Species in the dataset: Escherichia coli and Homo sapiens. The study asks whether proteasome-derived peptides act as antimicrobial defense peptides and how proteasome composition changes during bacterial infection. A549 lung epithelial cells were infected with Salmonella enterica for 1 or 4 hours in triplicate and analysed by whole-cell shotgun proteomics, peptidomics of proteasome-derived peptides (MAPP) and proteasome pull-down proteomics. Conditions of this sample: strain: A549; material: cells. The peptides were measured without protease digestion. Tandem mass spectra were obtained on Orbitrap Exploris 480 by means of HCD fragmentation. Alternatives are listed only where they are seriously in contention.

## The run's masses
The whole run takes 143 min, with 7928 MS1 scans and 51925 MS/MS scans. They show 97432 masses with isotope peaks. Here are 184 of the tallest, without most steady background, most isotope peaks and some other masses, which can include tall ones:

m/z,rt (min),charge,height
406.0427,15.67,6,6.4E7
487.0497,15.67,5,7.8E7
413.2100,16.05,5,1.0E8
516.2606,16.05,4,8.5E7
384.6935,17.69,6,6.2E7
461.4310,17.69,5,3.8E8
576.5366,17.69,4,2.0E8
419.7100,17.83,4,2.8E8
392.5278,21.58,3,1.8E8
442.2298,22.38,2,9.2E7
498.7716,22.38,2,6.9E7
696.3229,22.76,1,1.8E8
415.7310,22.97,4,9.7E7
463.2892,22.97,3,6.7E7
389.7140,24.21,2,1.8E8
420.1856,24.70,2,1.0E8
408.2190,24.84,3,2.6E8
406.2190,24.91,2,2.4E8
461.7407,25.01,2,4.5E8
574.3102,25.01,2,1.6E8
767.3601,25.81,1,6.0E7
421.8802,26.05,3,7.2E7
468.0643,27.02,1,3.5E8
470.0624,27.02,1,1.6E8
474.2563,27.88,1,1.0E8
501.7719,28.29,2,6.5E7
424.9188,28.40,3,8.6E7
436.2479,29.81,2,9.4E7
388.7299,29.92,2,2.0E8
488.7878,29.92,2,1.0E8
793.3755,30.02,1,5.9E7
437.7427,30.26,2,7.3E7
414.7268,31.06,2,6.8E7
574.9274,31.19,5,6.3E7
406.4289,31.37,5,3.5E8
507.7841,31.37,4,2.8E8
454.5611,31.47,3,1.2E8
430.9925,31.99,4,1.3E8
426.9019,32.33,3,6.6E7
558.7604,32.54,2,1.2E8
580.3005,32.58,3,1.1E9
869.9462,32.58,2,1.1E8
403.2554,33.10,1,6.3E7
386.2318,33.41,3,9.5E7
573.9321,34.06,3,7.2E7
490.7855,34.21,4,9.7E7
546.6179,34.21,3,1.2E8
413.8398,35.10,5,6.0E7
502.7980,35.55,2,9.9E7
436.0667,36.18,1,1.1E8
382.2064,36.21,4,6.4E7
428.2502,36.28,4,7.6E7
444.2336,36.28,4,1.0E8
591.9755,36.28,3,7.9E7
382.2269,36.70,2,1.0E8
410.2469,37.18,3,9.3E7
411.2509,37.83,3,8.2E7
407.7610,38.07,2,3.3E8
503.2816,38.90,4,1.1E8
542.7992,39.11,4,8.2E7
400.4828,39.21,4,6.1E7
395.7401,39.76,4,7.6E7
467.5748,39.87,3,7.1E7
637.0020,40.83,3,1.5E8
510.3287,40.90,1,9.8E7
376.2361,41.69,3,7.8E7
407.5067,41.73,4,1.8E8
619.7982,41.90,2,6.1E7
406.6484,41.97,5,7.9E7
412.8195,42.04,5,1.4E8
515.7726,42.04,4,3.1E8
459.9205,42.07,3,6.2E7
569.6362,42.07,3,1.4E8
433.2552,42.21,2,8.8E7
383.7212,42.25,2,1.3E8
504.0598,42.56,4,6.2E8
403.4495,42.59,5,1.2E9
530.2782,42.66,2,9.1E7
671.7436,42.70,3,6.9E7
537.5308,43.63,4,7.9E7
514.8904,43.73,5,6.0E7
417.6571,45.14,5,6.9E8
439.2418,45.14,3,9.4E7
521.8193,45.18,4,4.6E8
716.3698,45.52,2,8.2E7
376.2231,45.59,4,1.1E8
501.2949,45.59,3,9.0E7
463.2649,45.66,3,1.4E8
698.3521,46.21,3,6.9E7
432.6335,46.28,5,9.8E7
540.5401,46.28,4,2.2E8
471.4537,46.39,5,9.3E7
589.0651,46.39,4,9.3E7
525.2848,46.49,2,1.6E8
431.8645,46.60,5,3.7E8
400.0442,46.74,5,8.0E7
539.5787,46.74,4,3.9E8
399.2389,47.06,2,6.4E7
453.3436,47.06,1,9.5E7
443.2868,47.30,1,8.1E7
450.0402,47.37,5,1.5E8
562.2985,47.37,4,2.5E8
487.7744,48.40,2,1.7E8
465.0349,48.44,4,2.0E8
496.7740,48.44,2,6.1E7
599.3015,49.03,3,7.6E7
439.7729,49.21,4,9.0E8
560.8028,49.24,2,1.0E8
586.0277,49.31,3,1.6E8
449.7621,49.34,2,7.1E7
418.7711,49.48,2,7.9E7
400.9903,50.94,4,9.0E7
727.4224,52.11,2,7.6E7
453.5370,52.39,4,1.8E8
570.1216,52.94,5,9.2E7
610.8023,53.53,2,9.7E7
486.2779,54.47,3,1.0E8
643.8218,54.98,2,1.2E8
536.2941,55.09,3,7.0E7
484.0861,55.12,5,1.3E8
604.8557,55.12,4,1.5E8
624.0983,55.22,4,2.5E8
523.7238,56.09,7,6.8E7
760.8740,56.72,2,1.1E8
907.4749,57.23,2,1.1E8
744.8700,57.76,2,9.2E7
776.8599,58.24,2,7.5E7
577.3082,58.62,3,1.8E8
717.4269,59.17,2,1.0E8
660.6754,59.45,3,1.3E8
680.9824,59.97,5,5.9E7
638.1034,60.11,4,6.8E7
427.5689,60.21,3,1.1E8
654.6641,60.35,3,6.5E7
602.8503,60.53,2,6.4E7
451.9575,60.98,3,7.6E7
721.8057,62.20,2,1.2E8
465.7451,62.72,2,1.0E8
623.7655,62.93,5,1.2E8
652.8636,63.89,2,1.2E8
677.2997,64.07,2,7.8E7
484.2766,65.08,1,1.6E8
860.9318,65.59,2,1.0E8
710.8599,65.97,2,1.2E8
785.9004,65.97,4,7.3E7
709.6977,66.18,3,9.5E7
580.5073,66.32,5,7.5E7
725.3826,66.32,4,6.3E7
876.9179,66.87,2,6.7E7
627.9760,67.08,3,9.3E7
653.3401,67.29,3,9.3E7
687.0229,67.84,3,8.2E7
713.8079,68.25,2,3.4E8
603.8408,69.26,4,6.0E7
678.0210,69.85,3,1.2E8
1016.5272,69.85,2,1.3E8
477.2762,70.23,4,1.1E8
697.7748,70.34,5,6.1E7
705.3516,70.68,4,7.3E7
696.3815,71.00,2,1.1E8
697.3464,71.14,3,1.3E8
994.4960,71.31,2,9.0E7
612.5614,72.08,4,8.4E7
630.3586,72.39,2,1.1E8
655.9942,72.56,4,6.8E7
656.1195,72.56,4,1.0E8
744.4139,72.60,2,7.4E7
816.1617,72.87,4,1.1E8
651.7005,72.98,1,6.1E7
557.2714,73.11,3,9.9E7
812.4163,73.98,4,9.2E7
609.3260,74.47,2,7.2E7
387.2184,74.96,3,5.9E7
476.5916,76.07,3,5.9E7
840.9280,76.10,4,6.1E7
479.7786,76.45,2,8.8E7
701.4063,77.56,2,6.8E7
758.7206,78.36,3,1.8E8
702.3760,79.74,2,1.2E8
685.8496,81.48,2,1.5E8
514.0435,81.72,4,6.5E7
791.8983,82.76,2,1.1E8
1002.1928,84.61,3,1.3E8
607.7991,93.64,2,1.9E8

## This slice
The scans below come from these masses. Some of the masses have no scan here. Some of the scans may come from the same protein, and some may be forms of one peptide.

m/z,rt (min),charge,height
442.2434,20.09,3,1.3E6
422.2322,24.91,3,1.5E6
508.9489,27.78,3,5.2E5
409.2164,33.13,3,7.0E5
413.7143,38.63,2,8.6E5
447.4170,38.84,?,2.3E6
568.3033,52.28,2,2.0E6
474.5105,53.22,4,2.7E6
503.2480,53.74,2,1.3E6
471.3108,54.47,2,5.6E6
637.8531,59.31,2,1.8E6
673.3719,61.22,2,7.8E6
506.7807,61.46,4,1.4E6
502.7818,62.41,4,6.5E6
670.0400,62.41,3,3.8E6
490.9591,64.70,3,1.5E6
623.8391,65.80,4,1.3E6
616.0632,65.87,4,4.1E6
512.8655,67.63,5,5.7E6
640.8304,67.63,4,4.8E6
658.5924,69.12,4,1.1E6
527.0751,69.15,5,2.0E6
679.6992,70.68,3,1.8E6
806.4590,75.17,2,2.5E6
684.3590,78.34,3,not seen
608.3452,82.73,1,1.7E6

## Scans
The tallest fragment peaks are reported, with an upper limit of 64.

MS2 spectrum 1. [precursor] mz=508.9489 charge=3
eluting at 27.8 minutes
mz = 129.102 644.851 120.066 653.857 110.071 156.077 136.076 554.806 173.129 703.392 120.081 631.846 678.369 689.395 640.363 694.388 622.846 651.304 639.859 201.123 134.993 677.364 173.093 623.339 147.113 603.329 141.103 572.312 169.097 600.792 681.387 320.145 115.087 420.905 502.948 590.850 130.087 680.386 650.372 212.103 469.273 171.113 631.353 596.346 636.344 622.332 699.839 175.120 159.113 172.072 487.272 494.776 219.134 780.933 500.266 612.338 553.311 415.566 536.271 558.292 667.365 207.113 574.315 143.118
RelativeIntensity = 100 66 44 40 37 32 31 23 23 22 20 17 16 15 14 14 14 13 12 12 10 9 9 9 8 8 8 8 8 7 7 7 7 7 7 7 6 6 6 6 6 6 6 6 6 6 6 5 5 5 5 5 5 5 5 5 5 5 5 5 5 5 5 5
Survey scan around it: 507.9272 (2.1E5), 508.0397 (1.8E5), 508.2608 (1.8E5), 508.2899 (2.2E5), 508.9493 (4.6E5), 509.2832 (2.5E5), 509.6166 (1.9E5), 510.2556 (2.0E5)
Best candidate: TVRALKMHGGGPTVT (0.90)
From: C-1-tetrahydrofolate synthase, cytoplasmic (MTHFD1, P11586)
Annotated peaks: imm(H) at 110.071, y1 at 120.066, int GGG at 172.072, a2 at 173.129, b2 at 201.123, int GGP at 212.103, y2 at 219.134, b8^2 at 469.273, parent-H2O^3 at 502.948, b11^2 at 554.806, b12^2 at 603.329, b13-H2O^2 at 644.851, b13^2 at 653.857, b14-H2O^2 at 694.388, b14^2 at 703.392

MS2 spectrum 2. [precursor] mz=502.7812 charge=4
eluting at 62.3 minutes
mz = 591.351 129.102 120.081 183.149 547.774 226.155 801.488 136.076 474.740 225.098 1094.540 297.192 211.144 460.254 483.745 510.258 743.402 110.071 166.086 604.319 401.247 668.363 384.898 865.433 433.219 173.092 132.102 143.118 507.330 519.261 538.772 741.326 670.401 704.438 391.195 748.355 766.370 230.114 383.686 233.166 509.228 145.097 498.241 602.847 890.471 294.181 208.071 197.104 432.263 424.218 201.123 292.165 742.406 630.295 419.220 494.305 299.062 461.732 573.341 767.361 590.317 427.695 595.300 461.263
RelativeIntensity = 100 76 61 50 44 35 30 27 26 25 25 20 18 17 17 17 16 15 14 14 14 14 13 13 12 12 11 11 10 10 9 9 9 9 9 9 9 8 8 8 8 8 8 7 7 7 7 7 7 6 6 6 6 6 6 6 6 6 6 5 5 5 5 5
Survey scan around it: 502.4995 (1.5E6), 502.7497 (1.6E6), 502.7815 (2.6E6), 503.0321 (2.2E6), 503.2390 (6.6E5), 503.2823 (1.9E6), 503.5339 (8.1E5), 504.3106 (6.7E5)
Best candidate: KMHGGGPTVTAGLPLPKAYI (0.99)
From: C-1-tetrahydrofolate synthase, cytoplasmic (MTHFD1, P11586)
Annotated peaks: imm(H) at 110.071, y1 at 132.102, imm(Y) at 136.076, int TA-CO at 145.097, int TA at 173.092, int LP-CO at 183.149, int TV at 201.123, int LP at 211.144, int PK at 226.155, int TAG at 230.114, int PKA at 297.192, b8^2 at 383.686, y7^2 at 401.247, b9-H2O^2 at 424.218, b9^2 at 433.219, int PKAY at 460.254, b10-H2O^2 at 474.740, b10^2 at 483.745, int PLPKA at 507.330, b11-H2O^2 at 510.258, b11^2 at 519.261, b12-H2O^2 at 538.772, b12^2 at 547.774, y5 at 591.351, b13^2 at 604.319, y6 at 704.438, b8-H2O at 748.355, b8 at 766.370, y7 at 801.488, b9 at 865.433, b12 at 1094.540

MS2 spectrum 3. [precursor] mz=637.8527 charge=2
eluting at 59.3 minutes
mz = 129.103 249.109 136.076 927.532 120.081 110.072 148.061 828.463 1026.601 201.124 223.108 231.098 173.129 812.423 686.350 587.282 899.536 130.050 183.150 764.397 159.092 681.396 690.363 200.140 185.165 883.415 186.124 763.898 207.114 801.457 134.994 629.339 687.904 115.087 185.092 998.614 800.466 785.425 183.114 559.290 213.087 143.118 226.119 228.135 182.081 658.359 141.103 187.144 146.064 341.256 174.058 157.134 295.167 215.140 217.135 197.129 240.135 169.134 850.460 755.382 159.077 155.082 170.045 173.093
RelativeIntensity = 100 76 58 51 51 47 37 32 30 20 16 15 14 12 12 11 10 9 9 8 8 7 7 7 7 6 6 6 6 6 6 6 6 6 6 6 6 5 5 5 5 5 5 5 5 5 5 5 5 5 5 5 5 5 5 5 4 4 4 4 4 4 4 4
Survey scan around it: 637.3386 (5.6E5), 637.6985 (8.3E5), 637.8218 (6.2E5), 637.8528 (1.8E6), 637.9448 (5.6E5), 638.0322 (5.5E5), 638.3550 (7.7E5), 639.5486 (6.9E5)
Best candidate: KLVGPEGFVVTE (0.99)
From: C-1-tetrahydrofolate synthase, cytoplasmic (MTHFD1, P11586)
Annotated peaks: imm(F) at 120.081, y1-H2O at 130.050, y1 at 148.061, y2-H2O at 231.098, y2 at 249.109, b3 at 341.256, parent-NH3^2 at 629.339, b7 at 681.396, a8 at 800.466, b8 at 828.463, a9 at 899.536, b9 at 927.532, b10 at 1026.601

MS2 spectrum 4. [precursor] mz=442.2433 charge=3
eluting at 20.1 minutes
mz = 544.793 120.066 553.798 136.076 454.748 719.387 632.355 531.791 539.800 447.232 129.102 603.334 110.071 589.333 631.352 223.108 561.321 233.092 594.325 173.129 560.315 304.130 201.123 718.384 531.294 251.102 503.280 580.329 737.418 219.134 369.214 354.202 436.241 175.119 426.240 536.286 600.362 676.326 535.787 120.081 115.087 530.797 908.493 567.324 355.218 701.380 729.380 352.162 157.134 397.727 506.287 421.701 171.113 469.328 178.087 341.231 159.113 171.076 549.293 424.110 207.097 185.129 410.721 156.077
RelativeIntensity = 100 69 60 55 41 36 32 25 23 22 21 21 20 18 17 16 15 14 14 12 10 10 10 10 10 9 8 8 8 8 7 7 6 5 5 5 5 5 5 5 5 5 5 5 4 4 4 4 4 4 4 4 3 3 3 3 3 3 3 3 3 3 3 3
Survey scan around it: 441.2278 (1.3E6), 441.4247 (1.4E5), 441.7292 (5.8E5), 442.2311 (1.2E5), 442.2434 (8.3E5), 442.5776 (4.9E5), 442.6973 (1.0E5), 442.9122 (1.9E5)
Against scan 1, the neutral mass is about 200.12 Da lighter. Shared peaks include scan 1's y1 and y2. Shifted by that mass, divided by the ion's charge: that scan's b8^2 to 369.214 (b6^2 here), b11^2 to 454.748 (b9^2 here), b12^2 to 503.280 (b10^2 here), b13^2 to 553.798 (b11^2 here), b14^2 to 603.334 (b12^2 here).
Best candidate: RALKMHGGGPTVT (0.99)
From: C-1-tetrahydrofolate synthase, cytoplasmic (MTHFD1, P11586)
Annotated peaks: imm(H) at 110.071, y1 at 120.066, int AL-CO at 157.134, int AL at 185.129, y2-H2O at 201.123, y2 at 219.134, b3 at 341.231, b6^2 at 369.214, b7^2 at 397.727, b8^2 at 426.240, parent-H2O^3 at 436.241, b9^2 at 454.748, b4 at 469.328, b10^2 at 503.280, b11-H2O^2 at 544.793, y11^2 at 549.293, b11^2 at 553.798, b12-H2O^2 at 594.325, b5 at 600.362, b12^2 at 603.334, b6 at 737.418, b9 at 908.493

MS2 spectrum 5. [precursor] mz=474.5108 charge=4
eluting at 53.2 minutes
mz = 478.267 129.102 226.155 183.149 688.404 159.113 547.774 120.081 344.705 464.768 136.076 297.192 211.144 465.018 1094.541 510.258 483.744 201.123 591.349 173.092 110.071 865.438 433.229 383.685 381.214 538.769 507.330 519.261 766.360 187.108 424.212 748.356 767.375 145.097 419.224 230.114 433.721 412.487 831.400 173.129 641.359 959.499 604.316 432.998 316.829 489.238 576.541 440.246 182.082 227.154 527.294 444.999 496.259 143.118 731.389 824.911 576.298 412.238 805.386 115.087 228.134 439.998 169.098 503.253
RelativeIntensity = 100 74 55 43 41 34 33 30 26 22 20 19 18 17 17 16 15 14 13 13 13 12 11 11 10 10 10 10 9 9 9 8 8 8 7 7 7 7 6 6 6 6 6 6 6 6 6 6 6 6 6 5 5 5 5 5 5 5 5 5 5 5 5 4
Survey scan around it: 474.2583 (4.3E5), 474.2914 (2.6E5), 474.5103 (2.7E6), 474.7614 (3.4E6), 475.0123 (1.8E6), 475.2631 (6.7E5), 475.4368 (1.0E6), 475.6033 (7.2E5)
Relative to scan 2, this peptide measures about 113.08 Da lighter. Recurring here: scan 2's b8, b8^2, b9, b10^2, b11^2, b12, b12^2 and b13^2. Shifted by that mass, divided by the ion's charge: that scan's y5 to 478.267 (y4 here), y6 to 591.349 (y5 here), y7 to 688.404 (y6 here), y7^2 to 344.705 (y6^2 here).
Best candidate: KMHGGGPTVTAGLPLPKAY (0.99)
From: C-1-tetrahydrofolate synthase, cytoplasmic (MTHFD1, P11586)
Annotated peaks: imm(H) at 110.071, imm(Y) at 136.076, int TA-CO at 145.097, int TA at 173.092, int TV-CO at 173.129, y1 at 182.082, int LP-CO at 183.149, int TV at 201.123, int LP at 211.144, int PK at 226.155, int TAG at 230.114, int PKA at 297.192, y6^2 at 344.705, y3 at 381.214, b8^2 at 383.685, b9-H2O^2 at 424.212, y4 at 478.267, b10^2 at 483.744, int PLPKA at 507.330, b11-H2O^2 at 510.258, b11^2 at 519.261, b12-H2O^2 at 538.769, b12^2 at 547.774, y5 at 591.349, b13^2 at 604.316, y6 at 688.404, b8-H2O at 748.356, b8 at 766.360, b9 at 865.438, b12 at 1094.541

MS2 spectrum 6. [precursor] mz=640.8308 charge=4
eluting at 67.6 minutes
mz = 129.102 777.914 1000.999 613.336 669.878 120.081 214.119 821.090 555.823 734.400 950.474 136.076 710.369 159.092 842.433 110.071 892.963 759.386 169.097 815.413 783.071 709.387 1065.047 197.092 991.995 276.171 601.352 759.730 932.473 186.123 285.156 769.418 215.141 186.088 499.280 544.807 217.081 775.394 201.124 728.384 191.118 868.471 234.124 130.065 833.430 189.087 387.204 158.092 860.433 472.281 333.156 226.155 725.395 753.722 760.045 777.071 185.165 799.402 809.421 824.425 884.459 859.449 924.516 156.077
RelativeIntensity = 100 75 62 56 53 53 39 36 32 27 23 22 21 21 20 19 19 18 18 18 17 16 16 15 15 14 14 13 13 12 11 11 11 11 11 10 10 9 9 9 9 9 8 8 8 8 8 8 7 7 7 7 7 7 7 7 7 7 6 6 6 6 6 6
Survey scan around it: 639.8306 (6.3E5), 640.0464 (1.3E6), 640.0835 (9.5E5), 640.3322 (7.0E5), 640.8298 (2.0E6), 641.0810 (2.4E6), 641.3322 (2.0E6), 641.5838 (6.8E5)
Best candidate: VNAFKTDTESELDLISRLSREH (0.99)
From: C-1-tetrahydrofolate synthase, cytoplasmic (MTHFD1, P11586)
Annotated peaks: imm(H) at 110.071, imm(F) at 120.081, y1 at 156.077, int NA-CO at 158.092, int NA at 186.088, a2 at 186.123, int TD-CO at 189.087, b2-NH3 at 197.092, int IS at 201.124, b2 at 214.119, int TD at 217.081, int FK at 276.171, b3 at 285.156, int NAF at 333.156, y8^2 at 499.280, y9^2 at 555.823, y10^2 at 613.336, y11^2 at 669.878, y18^3 at 710.369, y12-H2O^2 at 725.395, y12^2 at 734.400, y13^2 at 777.914, y20^3 at 783.071, y21^3 at 821.090, y14-H2O^2 at 833.430, y14^2 at 842.433, y15^2 at 892.963, y16^2 at 950.474, y17-H2O^2 at 991.995, y17^2 at 1000.999, y18^2 at 1065.047

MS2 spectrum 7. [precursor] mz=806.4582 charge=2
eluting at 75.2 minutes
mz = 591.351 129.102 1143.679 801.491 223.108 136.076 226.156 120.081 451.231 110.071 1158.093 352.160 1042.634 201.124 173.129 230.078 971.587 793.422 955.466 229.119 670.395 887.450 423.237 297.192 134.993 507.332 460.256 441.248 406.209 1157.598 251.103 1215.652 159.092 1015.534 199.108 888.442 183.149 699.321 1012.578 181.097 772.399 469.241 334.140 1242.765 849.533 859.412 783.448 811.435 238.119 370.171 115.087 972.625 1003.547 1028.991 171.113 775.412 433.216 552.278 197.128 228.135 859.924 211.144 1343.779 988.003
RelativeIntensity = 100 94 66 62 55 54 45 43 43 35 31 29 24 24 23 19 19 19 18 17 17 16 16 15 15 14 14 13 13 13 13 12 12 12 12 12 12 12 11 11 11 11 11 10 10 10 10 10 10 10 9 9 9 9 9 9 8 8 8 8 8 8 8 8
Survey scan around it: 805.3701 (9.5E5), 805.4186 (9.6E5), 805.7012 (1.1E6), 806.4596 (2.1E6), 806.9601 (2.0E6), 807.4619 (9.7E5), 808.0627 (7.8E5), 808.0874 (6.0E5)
Relative to scan 2, this peptide measures about 396.19 Da lighter. Shared peaks include that scan's y5 and y7. Moved by the same mass: scan 2's b8 to 370.171 (b5 here), b9 to 469.241 (b6 here).
Best candidate: GGGPTVTAGLPLPKAYI (0.90)
From: C-1-tetrahydrofolate synthase, cytoplasmic (MTHFD1, P11586)
Annotated peaks: imm(Y) at 136.076, int PKA at 297.192, b5-H2O at 352.160, b5 at 370.171, a6 at 441.248, b6-H2O at 451.231, int PKAY at 460.256, b6 at 469.241, int PLPKA at 507.332, b7-H2O at 552.278, y5 at 591.351, int PLPKAY at 670.395, b10-H2O at 793.422, y7 at 801.491, b10 at 811.435, y9 at 971.587, b12-H2O at 1003.547, y10 at 1042.634, y11 at 1143.679, y12 at 1242.765, y13 at 1343.779

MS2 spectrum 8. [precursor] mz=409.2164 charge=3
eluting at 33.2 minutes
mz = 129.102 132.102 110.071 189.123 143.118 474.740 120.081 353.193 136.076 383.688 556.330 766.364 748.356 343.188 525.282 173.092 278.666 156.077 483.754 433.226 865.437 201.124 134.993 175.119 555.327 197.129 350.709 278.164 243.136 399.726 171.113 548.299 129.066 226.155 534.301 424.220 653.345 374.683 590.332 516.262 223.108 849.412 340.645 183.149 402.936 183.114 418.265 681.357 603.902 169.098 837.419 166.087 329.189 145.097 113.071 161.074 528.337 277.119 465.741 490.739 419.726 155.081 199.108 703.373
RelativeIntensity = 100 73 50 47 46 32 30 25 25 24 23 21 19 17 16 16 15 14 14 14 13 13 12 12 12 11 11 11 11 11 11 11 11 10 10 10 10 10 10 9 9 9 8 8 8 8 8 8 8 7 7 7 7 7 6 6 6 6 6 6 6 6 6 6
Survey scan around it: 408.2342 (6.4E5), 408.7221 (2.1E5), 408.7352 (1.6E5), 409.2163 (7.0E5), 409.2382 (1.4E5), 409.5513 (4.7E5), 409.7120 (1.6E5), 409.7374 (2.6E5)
Compared with scan 5, the neutral mass is about 669.39 Da lighter. The peaks in common include scan 5's b8, b8^2, b9 and b10^2.
Best candidate: KMHGGGPTVTAGL (0.99)
From: C-1-tetrahydrofolate synthase, cytoplasmic (MTHFD1, P11586)
Annotated peaks: imm(H) at 110.071, y1 at 132.102, y2-H2O at 171.113, y2 at 189.123, b3^2 at 199.108, b8-H2O^2 at 374.683, b8^2 at 383.688, b9-H2O^2 at 424.220, b9^2 at 433.226, b10-H2O^2 at 474.740, b10^2 at 483.754, b8-H2O at 748.356, b8 at 766.364, b9 at 865.437

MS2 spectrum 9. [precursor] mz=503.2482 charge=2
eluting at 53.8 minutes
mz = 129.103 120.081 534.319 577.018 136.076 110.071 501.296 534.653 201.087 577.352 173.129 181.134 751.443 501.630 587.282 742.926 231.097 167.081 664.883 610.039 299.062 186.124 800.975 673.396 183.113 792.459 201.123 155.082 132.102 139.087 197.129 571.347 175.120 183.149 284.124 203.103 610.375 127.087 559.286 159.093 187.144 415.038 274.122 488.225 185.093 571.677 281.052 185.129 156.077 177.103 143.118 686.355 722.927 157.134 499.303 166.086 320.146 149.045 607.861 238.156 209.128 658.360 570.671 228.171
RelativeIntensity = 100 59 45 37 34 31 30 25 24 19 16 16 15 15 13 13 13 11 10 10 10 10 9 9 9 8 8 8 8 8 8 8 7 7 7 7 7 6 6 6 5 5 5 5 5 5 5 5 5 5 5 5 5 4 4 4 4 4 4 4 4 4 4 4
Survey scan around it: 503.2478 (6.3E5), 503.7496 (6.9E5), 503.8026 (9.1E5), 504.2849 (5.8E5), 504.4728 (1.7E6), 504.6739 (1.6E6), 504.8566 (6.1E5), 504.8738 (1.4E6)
Best candidate: GPEGFVVTEA (0.60); alternatively other (0.40)
From: C-1-tetrahydrofolate synthase, cytoplasmic (MTHFD1, P11586), if the peptide is right
Annotated peaks: imm(F) at 120.081, a2 at 127.087, b2 at 155.082, y2-H2O at 201.087, b3 at 284.124, y3 at 320.146, a6 at 559.286, b6 at 587.282, a7 at 658.360, b7 at 686.355

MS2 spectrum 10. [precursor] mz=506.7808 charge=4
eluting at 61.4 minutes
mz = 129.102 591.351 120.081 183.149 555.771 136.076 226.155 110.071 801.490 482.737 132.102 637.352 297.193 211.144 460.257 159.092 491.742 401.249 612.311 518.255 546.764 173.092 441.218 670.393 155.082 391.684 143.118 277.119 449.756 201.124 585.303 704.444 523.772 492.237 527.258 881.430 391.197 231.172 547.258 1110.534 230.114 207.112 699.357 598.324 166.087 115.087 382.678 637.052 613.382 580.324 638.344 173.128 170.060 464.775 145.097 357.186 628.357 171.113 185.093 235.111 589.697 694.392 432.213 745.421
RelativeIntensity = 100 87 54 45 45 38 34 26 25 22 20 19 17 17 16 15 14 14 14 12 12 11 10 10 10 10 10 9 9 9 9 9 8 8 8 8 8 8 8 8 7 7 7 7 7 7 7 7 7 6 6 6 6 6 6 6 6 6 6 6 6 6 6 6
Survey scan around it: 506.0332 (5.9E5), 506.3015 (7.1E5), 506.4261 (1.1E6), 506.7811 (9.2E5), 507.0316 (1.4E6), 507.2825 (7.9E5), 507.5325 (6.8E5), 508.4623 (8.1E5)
Relative to scan 2, this peptide measures about 16.00 Da heavier. Recurring here: scan 2's y1, y5, y7 and y7^2. Shifted by that mass, divided by the ion's charge: that scan's b8^2 to 391.684, b9 to 881.430, b9^2 to 441.218, b10^2 to 491.742, b11^2 to 527.258.
Best candidate: KM[Oxidation]HGGGPTVTAGLPLPKAYI (0.90)
From: C-1-tetrahydrofolate synthase, cytoplasmic (MTHFD1, P11586)
Annotated peaks: imm(H) at 110.071, y1 at 132.102, imm(Y) at 136.076, int GL-CO at 143.118, int TA-CO at 145.097, int GP at 155.082, int GL at 171.113, int TA at 173.092, int TV-CO at 173.128, int LP-CO at 183.149, int TV at 201.124, int LP at 211.144, int PK at 226.155, int TAG at 230.114, int PKA at 297.193, b8-H2O^2 at 382.678, b8^2 at 391.684, y7^2 at 401.249, b9-H2O^2 at 432.213, b9^2 at 441.218, int PKAY at 460.257, b10-H2O^2 at 482.737, b10^2 at 491.742, b11-H2O^2 at 518.255, b11^2 at 527.258, b12-H2O^2 at 546.764, b12-NH3^2 at 547.258, b12^2 at 555.771, y5 at 591.351, b13^2 at 612.311, int PLPKAY at 670.393, y7 at 801.490, b9 at 881.430, b12 at 1110.534

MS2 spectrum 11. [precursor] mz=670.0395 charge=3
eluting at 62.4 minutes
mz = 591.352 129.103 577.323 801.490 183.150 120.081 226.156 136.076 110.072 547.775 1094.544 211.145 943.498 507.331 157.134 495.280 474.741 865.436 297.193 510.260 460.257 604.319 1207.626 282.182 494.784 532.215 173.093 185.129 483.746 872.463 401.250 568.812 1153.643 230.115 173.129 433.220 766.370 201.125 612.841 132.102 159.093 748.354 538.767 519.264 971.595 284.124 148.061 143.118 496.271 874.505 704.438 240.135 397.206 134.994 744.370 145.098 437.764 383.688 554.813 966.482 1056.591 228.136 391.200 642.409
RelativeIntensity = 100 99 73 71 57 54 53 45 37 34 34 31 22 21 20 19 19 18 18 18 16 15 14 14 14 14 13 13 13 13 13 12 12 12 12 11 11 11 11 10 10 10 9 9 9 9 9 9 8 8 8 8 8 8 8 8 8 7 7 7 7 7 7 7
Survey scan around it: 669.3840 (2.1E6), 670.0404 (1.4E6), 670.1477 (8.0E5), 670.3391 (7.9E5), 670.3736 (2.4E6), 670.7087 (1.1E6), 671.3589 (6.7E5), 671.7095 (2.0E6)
Same neutral mass as scan 2, in a different charge state and at about the same time. Shared peaks include that scan's b12, b12^2, b13^2, y1, y5, y6, y7 and y7^2.
Best candidate: KMHGGGPTVTAGLPLPKAYI (0.99)
From: C-1-tetrahydrofolate synthase, cytoplasmic (MTHFD1, P11586)
Annotated peaks: imm(H) at 110.072, y1 at 132.102, imm(Y) at 136.076, int TA-CO at 145.098, int TA at 173.093, int TV-CO at 173.129, int LP-CO at 183.150, int TV at 201.125, int LP at 211.145, int PK at 226.156, int TAG at 230.115, int PKA at 297.193, b8^2 at 383.688, b3 at 397.206, y7^2 at 401.250, b9^2 at 433.220, int PKAY at 460.257, b10-H2O^2 at 474.741, b10^2 at 483.746, int PLPKA at 507.331, b11-H2O^2 at 510.260, b11^2 at 519.264, b12-H2O^2 at 538.767, b12^2 at 547.775, y5 at 591.352, b13^2 at 604.319, y6 at 704.438, b8-H2O at 748.354, b8 at 766.370, y7 at 801.490, b9 at 865.436, b10 at 966.482, y9 at 971.595, b12 at 1094.544, b13 at 1207.626

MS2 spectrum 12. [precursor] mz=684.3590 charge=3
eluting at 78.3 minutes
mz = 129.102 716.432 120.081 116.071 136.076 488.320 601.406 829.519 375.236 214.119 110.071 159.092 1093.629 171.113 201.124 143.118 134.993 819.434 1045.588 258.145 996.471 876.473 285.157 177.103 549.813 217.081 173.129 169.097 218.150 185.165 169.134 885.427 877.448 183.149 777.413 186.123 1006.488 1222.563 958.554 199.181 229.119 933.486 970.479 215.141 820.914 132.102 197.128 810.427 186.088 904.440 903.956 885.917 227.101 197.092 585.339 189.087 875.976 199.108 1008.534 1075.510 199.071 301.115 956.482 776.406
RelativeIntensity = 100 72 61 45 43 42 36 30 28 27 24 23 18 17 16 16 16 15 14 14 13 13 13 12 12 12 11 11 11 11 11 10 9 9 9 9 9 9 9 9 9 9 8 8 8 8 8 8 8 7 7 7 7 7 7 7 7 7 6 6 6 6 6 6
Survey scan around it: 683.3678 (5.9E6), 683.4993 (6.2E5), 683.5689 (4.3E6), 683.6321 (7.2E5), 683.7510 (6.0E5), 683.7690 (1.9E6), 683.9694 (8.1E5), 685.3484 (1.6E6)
Relative to scan 6, this peptide measures about 509.24 Da lighter. Shared peaks include that scan's b2 and b3. Moved by the same mass, divided by the ion's charge: that scan's y18^2 to 810.427 (y14^2 here).
Best candidate: VNAFKTDTESELDLISRL (0.99)
From: C-1-tetrahydrofolate synthase, cytoplasmic (MTHFD1, P11586)
Annotated peaks: imm(F) at 120.081, y1 at 132.102, a2 at 186.123, b2-NH3 at 197.092, b2 at 214.119, b3 at 285.157, y3 at 375.236, y4 at 488.320, y5 at 601.406, y6 at 716.432, b7 at 776.406, y14^2 at 810.427, y7 at 829.519, b8 at 877.448, y8 at 958.554, b9 at 1006.488, y9 at 1045.588, b10-H2O at 1075.510, b11 at 1222.563

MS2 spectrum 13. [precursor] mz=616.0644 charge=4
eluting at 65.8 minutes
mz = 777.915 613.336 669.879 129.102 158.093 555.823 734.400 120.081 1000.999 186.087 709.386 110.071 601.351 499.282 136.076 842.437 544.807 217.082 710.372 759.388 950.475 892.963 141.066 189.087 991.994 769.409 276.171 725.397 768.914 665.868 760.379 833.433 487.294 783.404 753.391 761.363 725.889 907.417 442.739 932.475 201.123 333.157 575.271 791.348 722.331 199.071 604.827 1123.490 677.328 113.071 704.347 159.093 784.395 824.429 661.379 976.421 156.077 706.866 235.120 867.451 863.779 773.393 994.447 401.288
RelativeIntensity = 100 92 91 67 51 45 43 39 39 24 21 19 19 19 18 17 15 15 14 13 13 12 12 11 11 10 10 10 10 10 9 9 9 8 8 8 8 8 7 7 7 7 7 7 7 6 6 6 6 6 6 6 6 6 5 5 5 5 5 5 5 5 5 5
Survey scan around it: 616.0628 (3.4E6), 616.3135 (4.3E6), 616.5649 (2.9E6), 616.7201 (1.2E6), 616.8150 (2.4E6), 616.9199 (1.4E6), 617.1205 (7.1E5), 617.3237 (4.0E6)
Compared with scan 6, this peptide measures about 99.07 Da lighter. The peaks in common include that scan's y11^2, y12^2, y13^2, y14^2, y15^2, y16^2, y17^2 and y18^3. Moved by the same mass: scan 6's b3 to 186.087 (b2 here).
Best candidate: NAFKTDTESELDLISRLSREH (0.99)
From: C-1-tetrahydrofolate synthase, cytoplasmic (MTHFD1, P11586)
Annotated peaks: imm(H) at 110.071, imm(F) at 120.081, y1 at 156.077, a2 at 158.093, b2 at 186.087, int TD-CO at 189.087, int TD-H2O at 199.071, int IS at 201.123, int TD at 217.082, int FK at 276.171, b3 at 333.157, y7^2 at 442.739, y8^2 at 499.282, y9^2 at 555.823, y10-NH3^2 at 604.827, y10^2 at 613.336, y11^2 at 669.879, b6 at 677.328, y18^3 at 710.372, y12-H2O^2 at 725.397, y12-NH3^2 at 725.889, y12^2 at 734.400, y19^3 at 759.388, y13-H2O^2 at 768.914, y13-NH3^2 at 769.409, y13^2 at 777.915, y14-H2O^2 at 833.433, y14^2 at 842.437, y7-NH3 at 867.451, y15^2 at 892.963, b8 at 907.417, y16^2 at 950.475, y17-H2O^2 at 991.994, b9 at 994.447, y17^2 at 1000.999, b10 at 1123.490

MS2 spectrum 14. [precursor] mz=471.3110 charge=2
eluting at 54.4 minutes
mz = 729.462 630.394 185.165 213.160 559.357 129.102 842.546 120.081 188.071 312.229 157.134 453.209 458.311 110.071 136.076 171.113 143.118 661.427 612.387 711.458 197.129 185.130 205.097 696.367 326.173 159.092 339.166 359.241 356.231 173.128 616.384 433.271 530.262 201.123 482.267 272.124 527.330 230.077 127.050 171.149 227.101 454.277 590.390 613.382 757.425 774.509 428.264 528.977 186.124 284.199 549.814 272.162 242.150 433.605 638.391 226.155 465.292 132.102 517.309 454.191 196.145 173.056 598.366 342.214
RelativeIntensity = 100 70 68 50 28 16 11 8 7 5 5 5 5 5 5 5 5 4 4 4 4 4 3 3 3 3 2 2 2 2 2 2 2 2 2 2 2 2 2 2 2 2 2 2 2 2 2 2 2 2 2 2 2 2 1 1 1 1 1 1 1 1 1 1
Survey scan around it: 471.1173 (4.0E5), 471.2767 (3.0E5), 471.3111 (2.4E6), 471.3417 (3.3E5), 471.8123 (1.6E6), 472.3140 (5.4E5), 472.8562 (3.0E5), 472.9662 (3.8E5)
Best candidate: VLVATVRAL (0.99)
From: C-1-tetrahydrofolate synthase, cytoplasmic (MTHFD1, P11586) (or a close relative)
Annotated peaks: y1 at 132.102, int VA-CO at 143.118, int VA at 171.113, int TV-CO at 173.128, y2-H2O at 185.130, a2 at 185.165, int TV at 201.123, b2 at 213.160, int VAT at 272.162, int LVA at 284.199, b3 at 312.229, y3-NH3 at 342.214, y7-H2O^2 at 356.231, y3 at 359.241, int ATVR at 428.264, y4 at 458.311, y5 at 559.357, y6-H2O at 612.387, y6 at 630.394, y7-H2O at 711.458, y7 at 729.462, y8 at 842.546

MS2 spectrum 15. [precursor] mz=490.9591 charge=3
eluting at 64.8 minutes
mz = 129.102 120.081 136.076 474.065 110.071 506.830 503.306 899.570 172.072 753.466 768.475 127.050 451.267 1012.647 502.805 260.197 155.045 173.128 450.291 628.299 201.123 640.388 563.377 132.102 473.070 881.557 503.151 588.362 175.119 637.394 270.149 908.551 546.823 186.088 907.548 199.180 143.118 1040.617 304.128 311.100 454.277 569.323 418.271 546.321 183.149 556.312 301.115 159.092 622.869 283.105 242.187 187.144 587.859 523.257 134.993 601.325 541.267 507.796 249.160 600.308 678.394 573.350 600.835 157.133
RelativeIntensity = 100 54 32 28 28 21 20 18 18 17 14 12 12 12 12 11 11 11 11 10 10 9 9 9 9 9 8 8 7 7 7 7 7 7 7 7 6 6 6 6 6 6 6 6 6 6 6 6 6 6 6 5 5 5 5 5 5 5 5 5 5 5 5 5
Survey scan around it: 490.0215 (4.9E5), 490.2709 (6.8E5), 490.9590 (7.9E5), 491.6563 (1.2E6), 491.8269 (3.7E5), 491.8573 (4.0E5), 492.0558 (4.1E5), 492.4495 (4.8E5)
Best candidate: GNSSIIADRIALKL (0.99)
From: C-1-tetrahydrofolate synthase, cytoplasmic (MTHFD1, P11586)
Annotated peaks: y1 at 132.102, b2-NH3 at 155.045, b2 at 172.072, y3^2 at 187.144, y2-H2O at 242.187, y2 at 260.197, y8^2 at 450.291, y9^2 at 506.830, y10^2 at 563.377, y8-H2O at 881.557, y8 at 899.570, y9 at 1012.647

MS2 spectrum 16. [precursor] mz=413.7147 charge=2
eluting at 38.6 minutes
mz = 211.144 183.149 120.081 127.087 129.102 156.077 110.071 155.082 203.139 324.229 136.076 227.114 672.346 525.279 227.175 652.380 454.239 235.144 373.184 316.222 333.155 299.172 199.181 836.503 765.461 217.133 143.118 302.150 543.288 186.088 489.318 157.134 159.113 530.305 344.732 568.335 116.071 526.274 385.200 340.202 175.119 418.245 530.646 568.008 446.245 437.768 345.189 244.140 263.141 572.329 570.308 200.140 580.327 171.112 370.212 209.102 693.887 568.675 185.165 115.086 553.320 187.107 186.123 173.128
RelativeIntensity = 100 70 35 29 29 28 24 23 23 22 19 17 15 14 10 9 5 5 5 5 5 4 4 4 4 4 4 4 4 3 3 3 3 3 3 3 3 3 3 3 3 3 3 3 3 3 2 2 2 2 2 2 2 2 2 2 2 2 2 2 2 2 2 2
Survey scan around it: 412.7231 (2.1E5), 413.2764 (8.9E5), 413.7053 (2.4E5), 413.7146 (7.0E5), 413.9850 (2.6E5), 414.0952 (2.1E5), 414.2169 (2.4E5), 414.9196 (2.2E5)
Best candidate: GPFANIAH (0.99)
From: C-1-tetrahydrofolate synthase, cytoplasmic (MTHFD1, P11586) (or a close relative)
Annotated peaks: imm(H) at 110.071, imm(F) at 120.081, a2 at 127.087, b2 at 155.082, y1 at 156.077, y2-H2O at 209.102, y2 at 227.114, y5^2 at 263.141, int ANI at 299.172, b3 at 302.150, int FAN at 333.155, y3 at 340.202, b4 at 373.184, y7^2 at 385.200, y4 at 454.239, y5 at 525.279, y6 at 672.346

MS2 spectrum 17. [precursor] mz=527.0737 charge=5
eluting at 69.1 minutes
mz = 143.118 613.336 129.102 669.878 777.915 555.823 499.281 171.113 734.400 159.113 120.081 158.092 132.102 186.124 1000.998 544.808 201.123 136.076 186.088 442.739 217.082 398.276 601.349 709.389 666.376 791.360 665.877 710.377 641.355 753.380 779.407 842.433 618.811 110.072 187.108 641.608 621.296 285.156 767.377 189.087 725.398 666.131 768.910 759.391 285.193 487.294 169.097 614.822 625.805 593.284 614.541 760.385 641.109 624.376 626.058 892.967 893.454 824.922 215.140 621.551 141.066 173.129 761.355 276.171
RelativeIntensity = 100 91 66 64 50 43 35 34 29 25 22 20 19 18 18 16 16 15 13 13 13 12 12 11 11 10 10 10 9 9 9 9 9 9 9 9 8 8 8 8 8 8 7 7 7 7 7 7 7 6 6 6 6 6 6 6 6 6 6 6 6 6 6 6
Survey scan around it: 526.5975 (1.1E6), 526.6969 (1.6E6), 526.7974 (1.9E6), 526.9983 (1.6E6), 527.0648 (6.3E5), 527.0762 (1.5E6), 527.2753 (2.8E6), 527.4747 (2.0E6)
Against scan 6, this peptide measures about 71.04 Da heavier. Recurring here: that scan's y9^2, y10^2, y11^2, y12^2, y13^2, y14^2, y15^2 and y17^2. Shifted by that mass: that scan's b2 to 285.156 (b3 here).
Best candidate: AVNAFKTDTESELDLISRLSREH (0.99)
From: C-1-tetrahydrofolate synthase, cytoplasmic (MTHFD1, P11586)
Annotated peaks: imm(H) at 110.072, imm(F) at 120.081, a2 at 143.118, int NA-CO at 158.092, b2 at 171.113, int IS-CO at 173.129, int NA at 186.088, int TD-CO at 189.087, int IS at 201.123, int TD at 217.082, int FK at 276.171, b3 at 285.156, y7^2 at 442.739, y8^2 at 499.281, y9^2 at 555.823, y10^2 at 613.336, y11^2 at 669.878, y12-H2O^2 at 725.398, y12^2 at 734.400, y19^3 at 759.391, b14^2 at 761.355, y13-H2O^2 at 768.910, y13^2 at 777.915, y14^2 at 842.433, y15^2 at 892.967, y17^2 at 1000.998

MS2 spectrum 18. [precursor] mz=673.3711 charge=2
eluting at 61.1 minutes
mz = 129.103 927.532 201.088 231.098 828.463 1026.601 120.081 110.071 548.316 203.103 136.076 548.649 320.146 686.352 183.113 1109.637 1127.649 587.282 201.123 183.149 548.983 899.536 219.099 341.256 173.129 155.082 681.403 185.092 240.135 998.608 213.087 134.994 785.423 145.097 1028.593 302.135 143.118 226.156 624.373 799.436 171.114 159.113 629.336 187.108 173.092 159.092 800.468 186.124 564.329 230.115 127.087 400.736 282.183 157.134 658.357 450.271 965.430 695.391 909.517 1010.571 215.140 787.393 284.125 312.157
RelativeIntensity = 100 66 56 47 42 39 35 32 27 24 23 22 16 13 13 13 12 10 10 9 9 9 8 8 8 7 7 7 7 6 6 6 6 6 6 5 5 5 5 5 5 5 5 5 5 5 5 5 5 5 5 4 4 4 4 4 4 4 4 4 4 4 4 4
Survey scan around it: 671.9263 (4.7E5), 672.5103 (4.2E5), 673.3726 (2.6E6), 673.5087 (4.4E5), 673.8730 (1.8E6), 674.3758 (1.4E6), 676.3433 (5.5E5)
Compared with scan 3, this peptide measures about 71.04 Da heavier. Recurring here: that scan's b3, b8, b9 and b10. Moved by the same mass: scan 3's y1 to 219.099 (y2 here), y2 to 320.146 (y3 here).
Best candidate: KLVGPEGFVVTEA (0.99)
From: C-1-tetrahydrofolate synthase, cytoplasmic (MTHFD1, P11586)
Annotated peaks: imm(F) at 120.081, y2-H2O at 201.088, y2 at 219.099, int GPE at 284.125, y3-H2O at 302.135, y3 at 320.146, b3 at 341.256, b11^2 at 564.329, b6 at 624.373, int PEGFVV at 629.336, a8 at 800.468, b8 at 828.463, a9 at 899.536, b9-H2O at 909.517, b9 at 927.532, a10 at 998.608, b10 at 1026.601, b11-H2O at 1109.637, b11 at 1127.649

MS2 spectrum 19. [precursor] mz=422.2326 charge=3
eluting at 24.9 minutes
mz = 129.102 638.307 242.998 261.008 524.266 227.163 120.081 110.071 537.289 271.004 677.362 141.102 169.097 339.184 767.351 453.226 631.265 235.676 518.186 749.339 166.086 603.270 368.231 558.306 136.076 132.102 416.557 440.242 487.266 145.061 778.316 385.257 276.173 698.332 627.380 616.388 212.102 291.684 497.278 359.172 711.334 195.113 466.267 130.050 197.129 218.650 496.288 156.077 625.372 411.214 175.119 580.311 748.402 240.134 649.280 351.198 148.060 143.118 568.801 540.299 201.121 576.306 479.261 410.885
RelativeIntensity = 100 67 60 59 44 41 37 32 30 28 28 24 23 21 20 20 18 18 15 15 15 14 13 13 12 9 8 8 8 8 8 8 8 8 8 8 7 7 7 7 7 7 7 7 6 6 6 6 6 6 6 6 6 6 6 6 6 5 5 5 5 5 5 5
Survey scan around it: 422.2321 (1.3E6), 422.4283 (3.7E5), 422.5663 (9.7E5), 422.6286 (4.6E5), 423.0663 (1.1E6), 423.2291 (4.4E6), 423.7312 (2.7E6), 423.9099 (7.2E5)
Best candidate: KKQIENARMF (0.99)
From: C-1-tetrahydrofolate synthase, cytoplasmic (MTHFD1, P11586)
Annotated peaks: imm(F) at 120.081, b2^2 at 129.102, y1 at 166.086, b3-NH3 at 368.231, b3 at 385.257, parent-NH3^3 at 416.557, y3 at 453.226, y4 at 524.266, y9^2 at 568.801, b5 at 627.380, y5 at 638.307, y6-H2O at 749.339, y6 at 767.351
Looks chimeric with: PAPNFKAT [z=2] - b2 at 169.097, y4 at 466.267, y5 at 580.311, y6 at 677.362, y7 at 748.402

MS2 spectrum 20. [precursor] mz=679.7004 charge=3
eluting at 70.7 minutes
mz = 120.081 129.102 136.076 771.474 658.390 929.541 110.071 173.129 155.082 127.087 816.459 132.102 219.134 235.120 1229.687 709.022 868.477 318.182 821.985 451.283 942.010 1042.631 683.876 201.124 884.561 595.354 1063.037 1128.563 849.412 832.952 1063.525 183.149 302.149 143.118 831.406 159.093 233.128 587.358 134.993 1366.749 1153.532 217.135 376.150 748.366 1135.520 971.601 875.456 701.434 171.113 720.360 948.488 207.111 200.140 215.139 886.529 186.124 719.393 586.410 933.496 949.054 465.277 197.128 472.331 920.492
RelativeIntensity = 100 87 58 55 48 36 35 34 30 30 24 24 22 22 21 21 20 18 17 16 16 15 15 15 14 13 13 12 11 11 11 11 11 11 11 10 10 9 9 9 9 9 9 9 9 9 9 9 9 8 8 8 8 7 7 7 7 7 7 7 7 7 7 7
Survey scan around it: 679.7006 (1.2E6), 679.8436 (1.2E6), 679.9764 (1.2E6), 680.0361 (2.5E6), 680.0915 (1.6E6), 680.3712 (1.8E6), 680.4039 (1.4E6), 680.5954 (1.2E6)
Against scan 16, the neutral mass is about 1210.66 Da heavier. Recurring here: that scan's b2 and b3. Moved by the same mass, divided by the ion's charge: scan 16's y1 to 1366.749 (y13 here), y5^2 to 868.477 (y17^2 here).
Best candidate: GPFANIAHGNSSIIADRIAL (0.99)
From: C-1-tetrahydrofolate synthase, cytoplasmic (MTHFD1, P11586)
Annotated peaks: imm(H) at 110.071, imm(F) at 120.081, a2 at 127.087, y1 at 132.102, b2 at 155.082, int SI-CO at 173.129, int SI at 201.124, b3 at 302.149, y4 at 472.331, y5 at 587.358, y6 at 658.390, y13^2 at 683.876, y14^2 at 719.393, y7 at 771.474, y16^2 at 832.952, y17^2 at 868.477, y8 at 884.561, y18-NH3^2 at 933.496, y18^2 at 942.010, y9 at 971.601, b12-H2O at 1135.520, b12 at 1153.532, y12 at 1229.687, y13 at 1366.749

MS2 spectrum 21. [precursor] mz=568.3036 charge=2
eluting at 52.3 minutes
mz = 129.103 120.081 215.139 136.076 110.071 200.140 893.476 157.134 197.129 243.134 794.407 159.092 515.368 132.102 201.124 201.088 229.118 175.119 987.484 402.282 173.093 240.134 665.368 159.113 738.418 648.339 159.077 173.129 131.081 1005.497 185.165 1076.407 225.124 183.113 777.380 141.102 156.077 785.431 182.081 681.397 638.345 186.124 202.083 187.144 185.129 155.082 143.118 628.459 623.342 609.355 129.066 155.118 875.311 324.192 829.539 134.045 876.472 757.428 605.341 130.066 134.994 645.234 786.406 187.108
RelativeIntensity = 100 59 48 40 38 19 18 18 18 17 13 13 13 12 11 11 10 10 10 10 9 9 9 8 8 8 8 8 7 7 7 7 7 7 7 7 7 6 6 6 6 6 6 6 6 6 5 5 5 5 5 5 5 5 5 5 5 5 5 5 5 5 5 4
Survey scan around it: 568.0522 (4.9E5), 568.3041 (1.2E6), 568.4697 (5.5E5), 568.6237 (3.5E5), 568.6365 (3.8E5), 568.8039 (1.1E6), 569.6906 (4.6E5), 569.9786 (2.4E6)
Best candidate: ELVEKGFSNL (0.90)
From: C-1-tetrahydrofolate synthase, cytoplasmic (MTHFD1, P11586)
Annotated peaks: imm(F) at 120.081, y1 at 132.102, a2 at 215.139, b2-H2O at 225.124, y2-NH3 at 229.118, b2 at 243.134, b3-H2O at 324.192, y6-NH3 at 648.339, y6 at 665.368, y7-NH3 at 777.380, b7-NH3 at 786.406, y7 at 794.407, y8 at 893.476, b9-NH3 at 987.484

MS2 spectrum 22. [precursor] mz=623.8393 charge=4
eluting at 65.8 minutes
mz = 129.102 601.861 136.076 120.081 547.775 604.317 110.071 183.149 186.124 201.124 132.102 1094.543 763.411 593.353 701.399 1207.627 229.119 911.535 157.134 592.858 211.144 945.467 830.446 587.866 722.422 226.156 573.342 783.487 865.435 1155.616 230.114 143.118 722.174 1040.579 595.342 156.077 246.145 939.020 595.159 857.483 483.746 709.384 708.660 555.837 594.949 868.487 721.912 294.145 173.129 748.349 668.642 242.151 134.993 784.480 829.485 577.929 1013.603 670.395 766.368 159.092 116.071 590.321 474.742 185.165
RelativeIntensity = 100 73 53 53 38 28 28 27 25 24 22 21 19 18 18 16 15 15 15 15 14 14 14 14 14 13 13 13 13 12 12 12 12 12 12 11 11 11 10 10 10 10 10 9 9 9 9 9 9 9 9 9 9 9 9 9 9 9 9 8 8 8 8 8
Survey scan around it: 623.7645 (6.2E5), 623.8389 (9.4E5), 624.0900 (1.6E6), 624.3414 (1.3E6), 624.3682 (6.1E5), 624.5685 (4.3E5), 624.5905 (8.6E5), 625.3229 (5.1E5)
Relative to scan 11, this peptide measures about 484.23 Da heavier. Recurring here: that scan's b8, b9, b10^2, b12, b12^2, b13, b13^2 and y1.
Best candidate: KMHGGGPTVTAGLPLPKAYIQENL (0.90)
From: C-1-tetrahydrofolate synthase, cytoplasmic (MTHFD1, P11586)
Annotated peaks: imm(H) at 110.071, y1 at 132.102, imm(Y) at 136.076, y2-NH3 at 229.119, int TAG at 230.114, int AGL at 242.151, y2 at 246.145, b10-H2O^2 at 474.742, b10^2 at 483.746, b12^2 at 547.775, int PKAYI at 573.342, b13^2 at 604.317, int PLPKAY at 670.395, int PKAYIQ at 701.399, b15^2 at 709.384, b8 at 766.368, b18^2 at 857.483, b9 at 865.435, b12 at 1094.543, b13 at 1207.627

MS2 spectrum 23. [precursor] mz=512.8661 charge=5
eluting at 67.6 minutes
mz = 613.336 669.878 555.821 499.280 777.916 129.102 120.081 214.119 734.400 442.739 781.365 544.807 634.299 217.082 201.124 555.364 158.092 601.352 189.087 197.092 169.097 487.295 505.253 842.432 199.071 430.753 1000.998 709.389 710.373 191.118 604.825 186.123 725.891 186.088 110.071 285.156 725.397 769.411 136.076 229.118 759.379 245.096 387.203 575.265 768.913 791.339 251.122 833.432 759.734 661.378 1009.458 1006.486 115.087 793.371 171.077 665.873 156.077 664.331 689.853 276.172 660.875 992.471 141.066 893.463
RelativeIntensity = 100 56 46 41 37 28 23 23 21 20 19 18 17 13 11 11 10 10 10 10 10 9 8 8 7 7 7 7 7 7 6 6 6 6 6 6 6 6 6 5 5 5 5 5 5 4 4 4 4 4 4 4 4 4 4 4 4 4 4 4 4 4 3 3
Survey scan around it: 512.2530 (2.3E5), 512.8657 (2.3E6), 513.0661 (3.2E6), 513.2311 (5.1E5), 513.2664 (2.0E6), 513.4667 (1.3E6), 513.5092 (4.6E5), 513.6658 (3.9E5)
The same neutral mass as scan 6, at another charge and at about the same time. The peaks in common include scan 6's y9^2, y10^2, y11^2, y12^2, y13^2, y14^2, y17^2 and y18^3.
Best candidate: VNAFKTDTESELDLISRLSREH (0.99)
From: C-1-tetrahydrofolate synthase, cytoplasmic (MTHFD1, P11586)
Annotated peaks: imm(H) at 110.071, imm(F) at 120.081, y1 at 156.077, int NA-CO at 158.092, int NA at 186.088, a2 at 186.123, int TD-CO at 189.087, b2-NH3 at 197.092, int TD-H2O at 199.071, int IS at 201.124, b2 at 214.119, int TD at 217.082, int LD at 229.118, int FK at 276.172, b3 at 285.156, y7^2 at 442.739, y8^2 at 499.280, y9^2 at 555.821, y10-NH3^2 at 604.825, y10^2 at 613.336, y11-H2O^2 at 660.875, y11-H2O^2 iso1 at 661.378, y11^2 at 669.878, y18^3 at 710.373, y12-H2O^2 at 725.397, y12-NH3^2 at 725.891, y12^2 at 734.400, y13-H2O^2 at 768.913, y13-H2O^2 iso1 at 769.411, y13^2 at 777.916, y14-H2O^2 at 833.432, y14^2 at 842.432, y17^2 at 1000.998, b9 at 1006.486

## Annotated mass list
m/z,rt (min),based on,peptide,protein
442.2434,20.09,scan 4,RALKMHGGGPTVT,MTHFD1
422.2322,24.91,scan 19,KKQIENARMF,MTHFD1
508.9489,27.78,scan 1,TVRALKMHGGGPTVT,MTHFD1
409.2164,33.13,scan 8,KMHGGGPTVTAGL,MTHFD1
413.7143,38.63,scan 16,GPFANIAH,MTHFD1 (or a close relative)
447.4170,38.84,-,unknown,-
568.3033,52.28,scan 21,ELVEKGFSNL,MTHFD1
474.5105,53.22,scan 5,KMHGGGPTVTAGLPLPKAY,MTHFD1
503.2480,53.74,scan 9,GPEGFVVTEA (uncertain),"MTHFD1, if the peptide is right"
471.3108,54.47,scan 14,VLVATVRAL,MTHFD1 (or a close relative)
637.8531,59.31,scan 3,KLVGPEGFVVTE,MTHFD1
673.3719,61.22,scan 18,KLVGPEGFVVTEA,MTHFD1
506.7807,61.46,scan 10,KM[Oxidation]HGGGPTVTAGLPLPKAYI,MTHFD1
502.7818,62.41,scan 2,KMHGGGPTVTAGLPLPKAYI,MTHFD1
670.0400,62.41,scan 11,KMHGGGPTVTAGLPLPKAYI,MTHFD1
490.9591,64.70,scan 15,GNSSIIADRIALKL,MTHFD1
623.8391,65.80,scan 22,KMHGGGPTVTAGLPLPKAYIQENL,MTHFD1
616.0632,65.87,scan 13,NAFKTDTESELDLISRLSREH,MTHFD1
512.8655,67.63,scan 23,VNAFKTDTESELDLISRLSREH,MTHFD1
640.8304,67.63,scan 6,VNAFKTDTESELDLISRLSREH,MTHFD1
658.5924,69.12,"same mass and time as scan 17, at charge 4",AVNAFKTDTESELDLISRLSREH,MTHFD1
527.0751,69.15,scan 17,AVNAFKTDTESELDLISRLSREH,MTHFD1
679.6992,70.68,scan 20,GPFANIAHGNSSIIADRIAL,MTHFD1
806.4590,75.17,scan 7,GGGPTVTAGLPLPKAYI,MTHFD1
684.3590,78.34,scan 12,VNAFKTDTESELDLISRL,MTHFD1
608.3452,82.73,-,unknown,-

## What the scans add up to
- Scans 1, 2, 3, 4, 5, 6, 7, 8, 10, 11, 12, 13, 14, 15, 16, 17, 18, 19, 20, 21, 22 and 23: 19 peptides of C-1-tetrahydrofolate synthase, cytoplasmic (MTHFD1, P11586). These scans cover residues 637-669, 696-748 and 755-777 of its 935 residues. 2 of the peptides could also come from a close relative. Scan 9 may belong here too.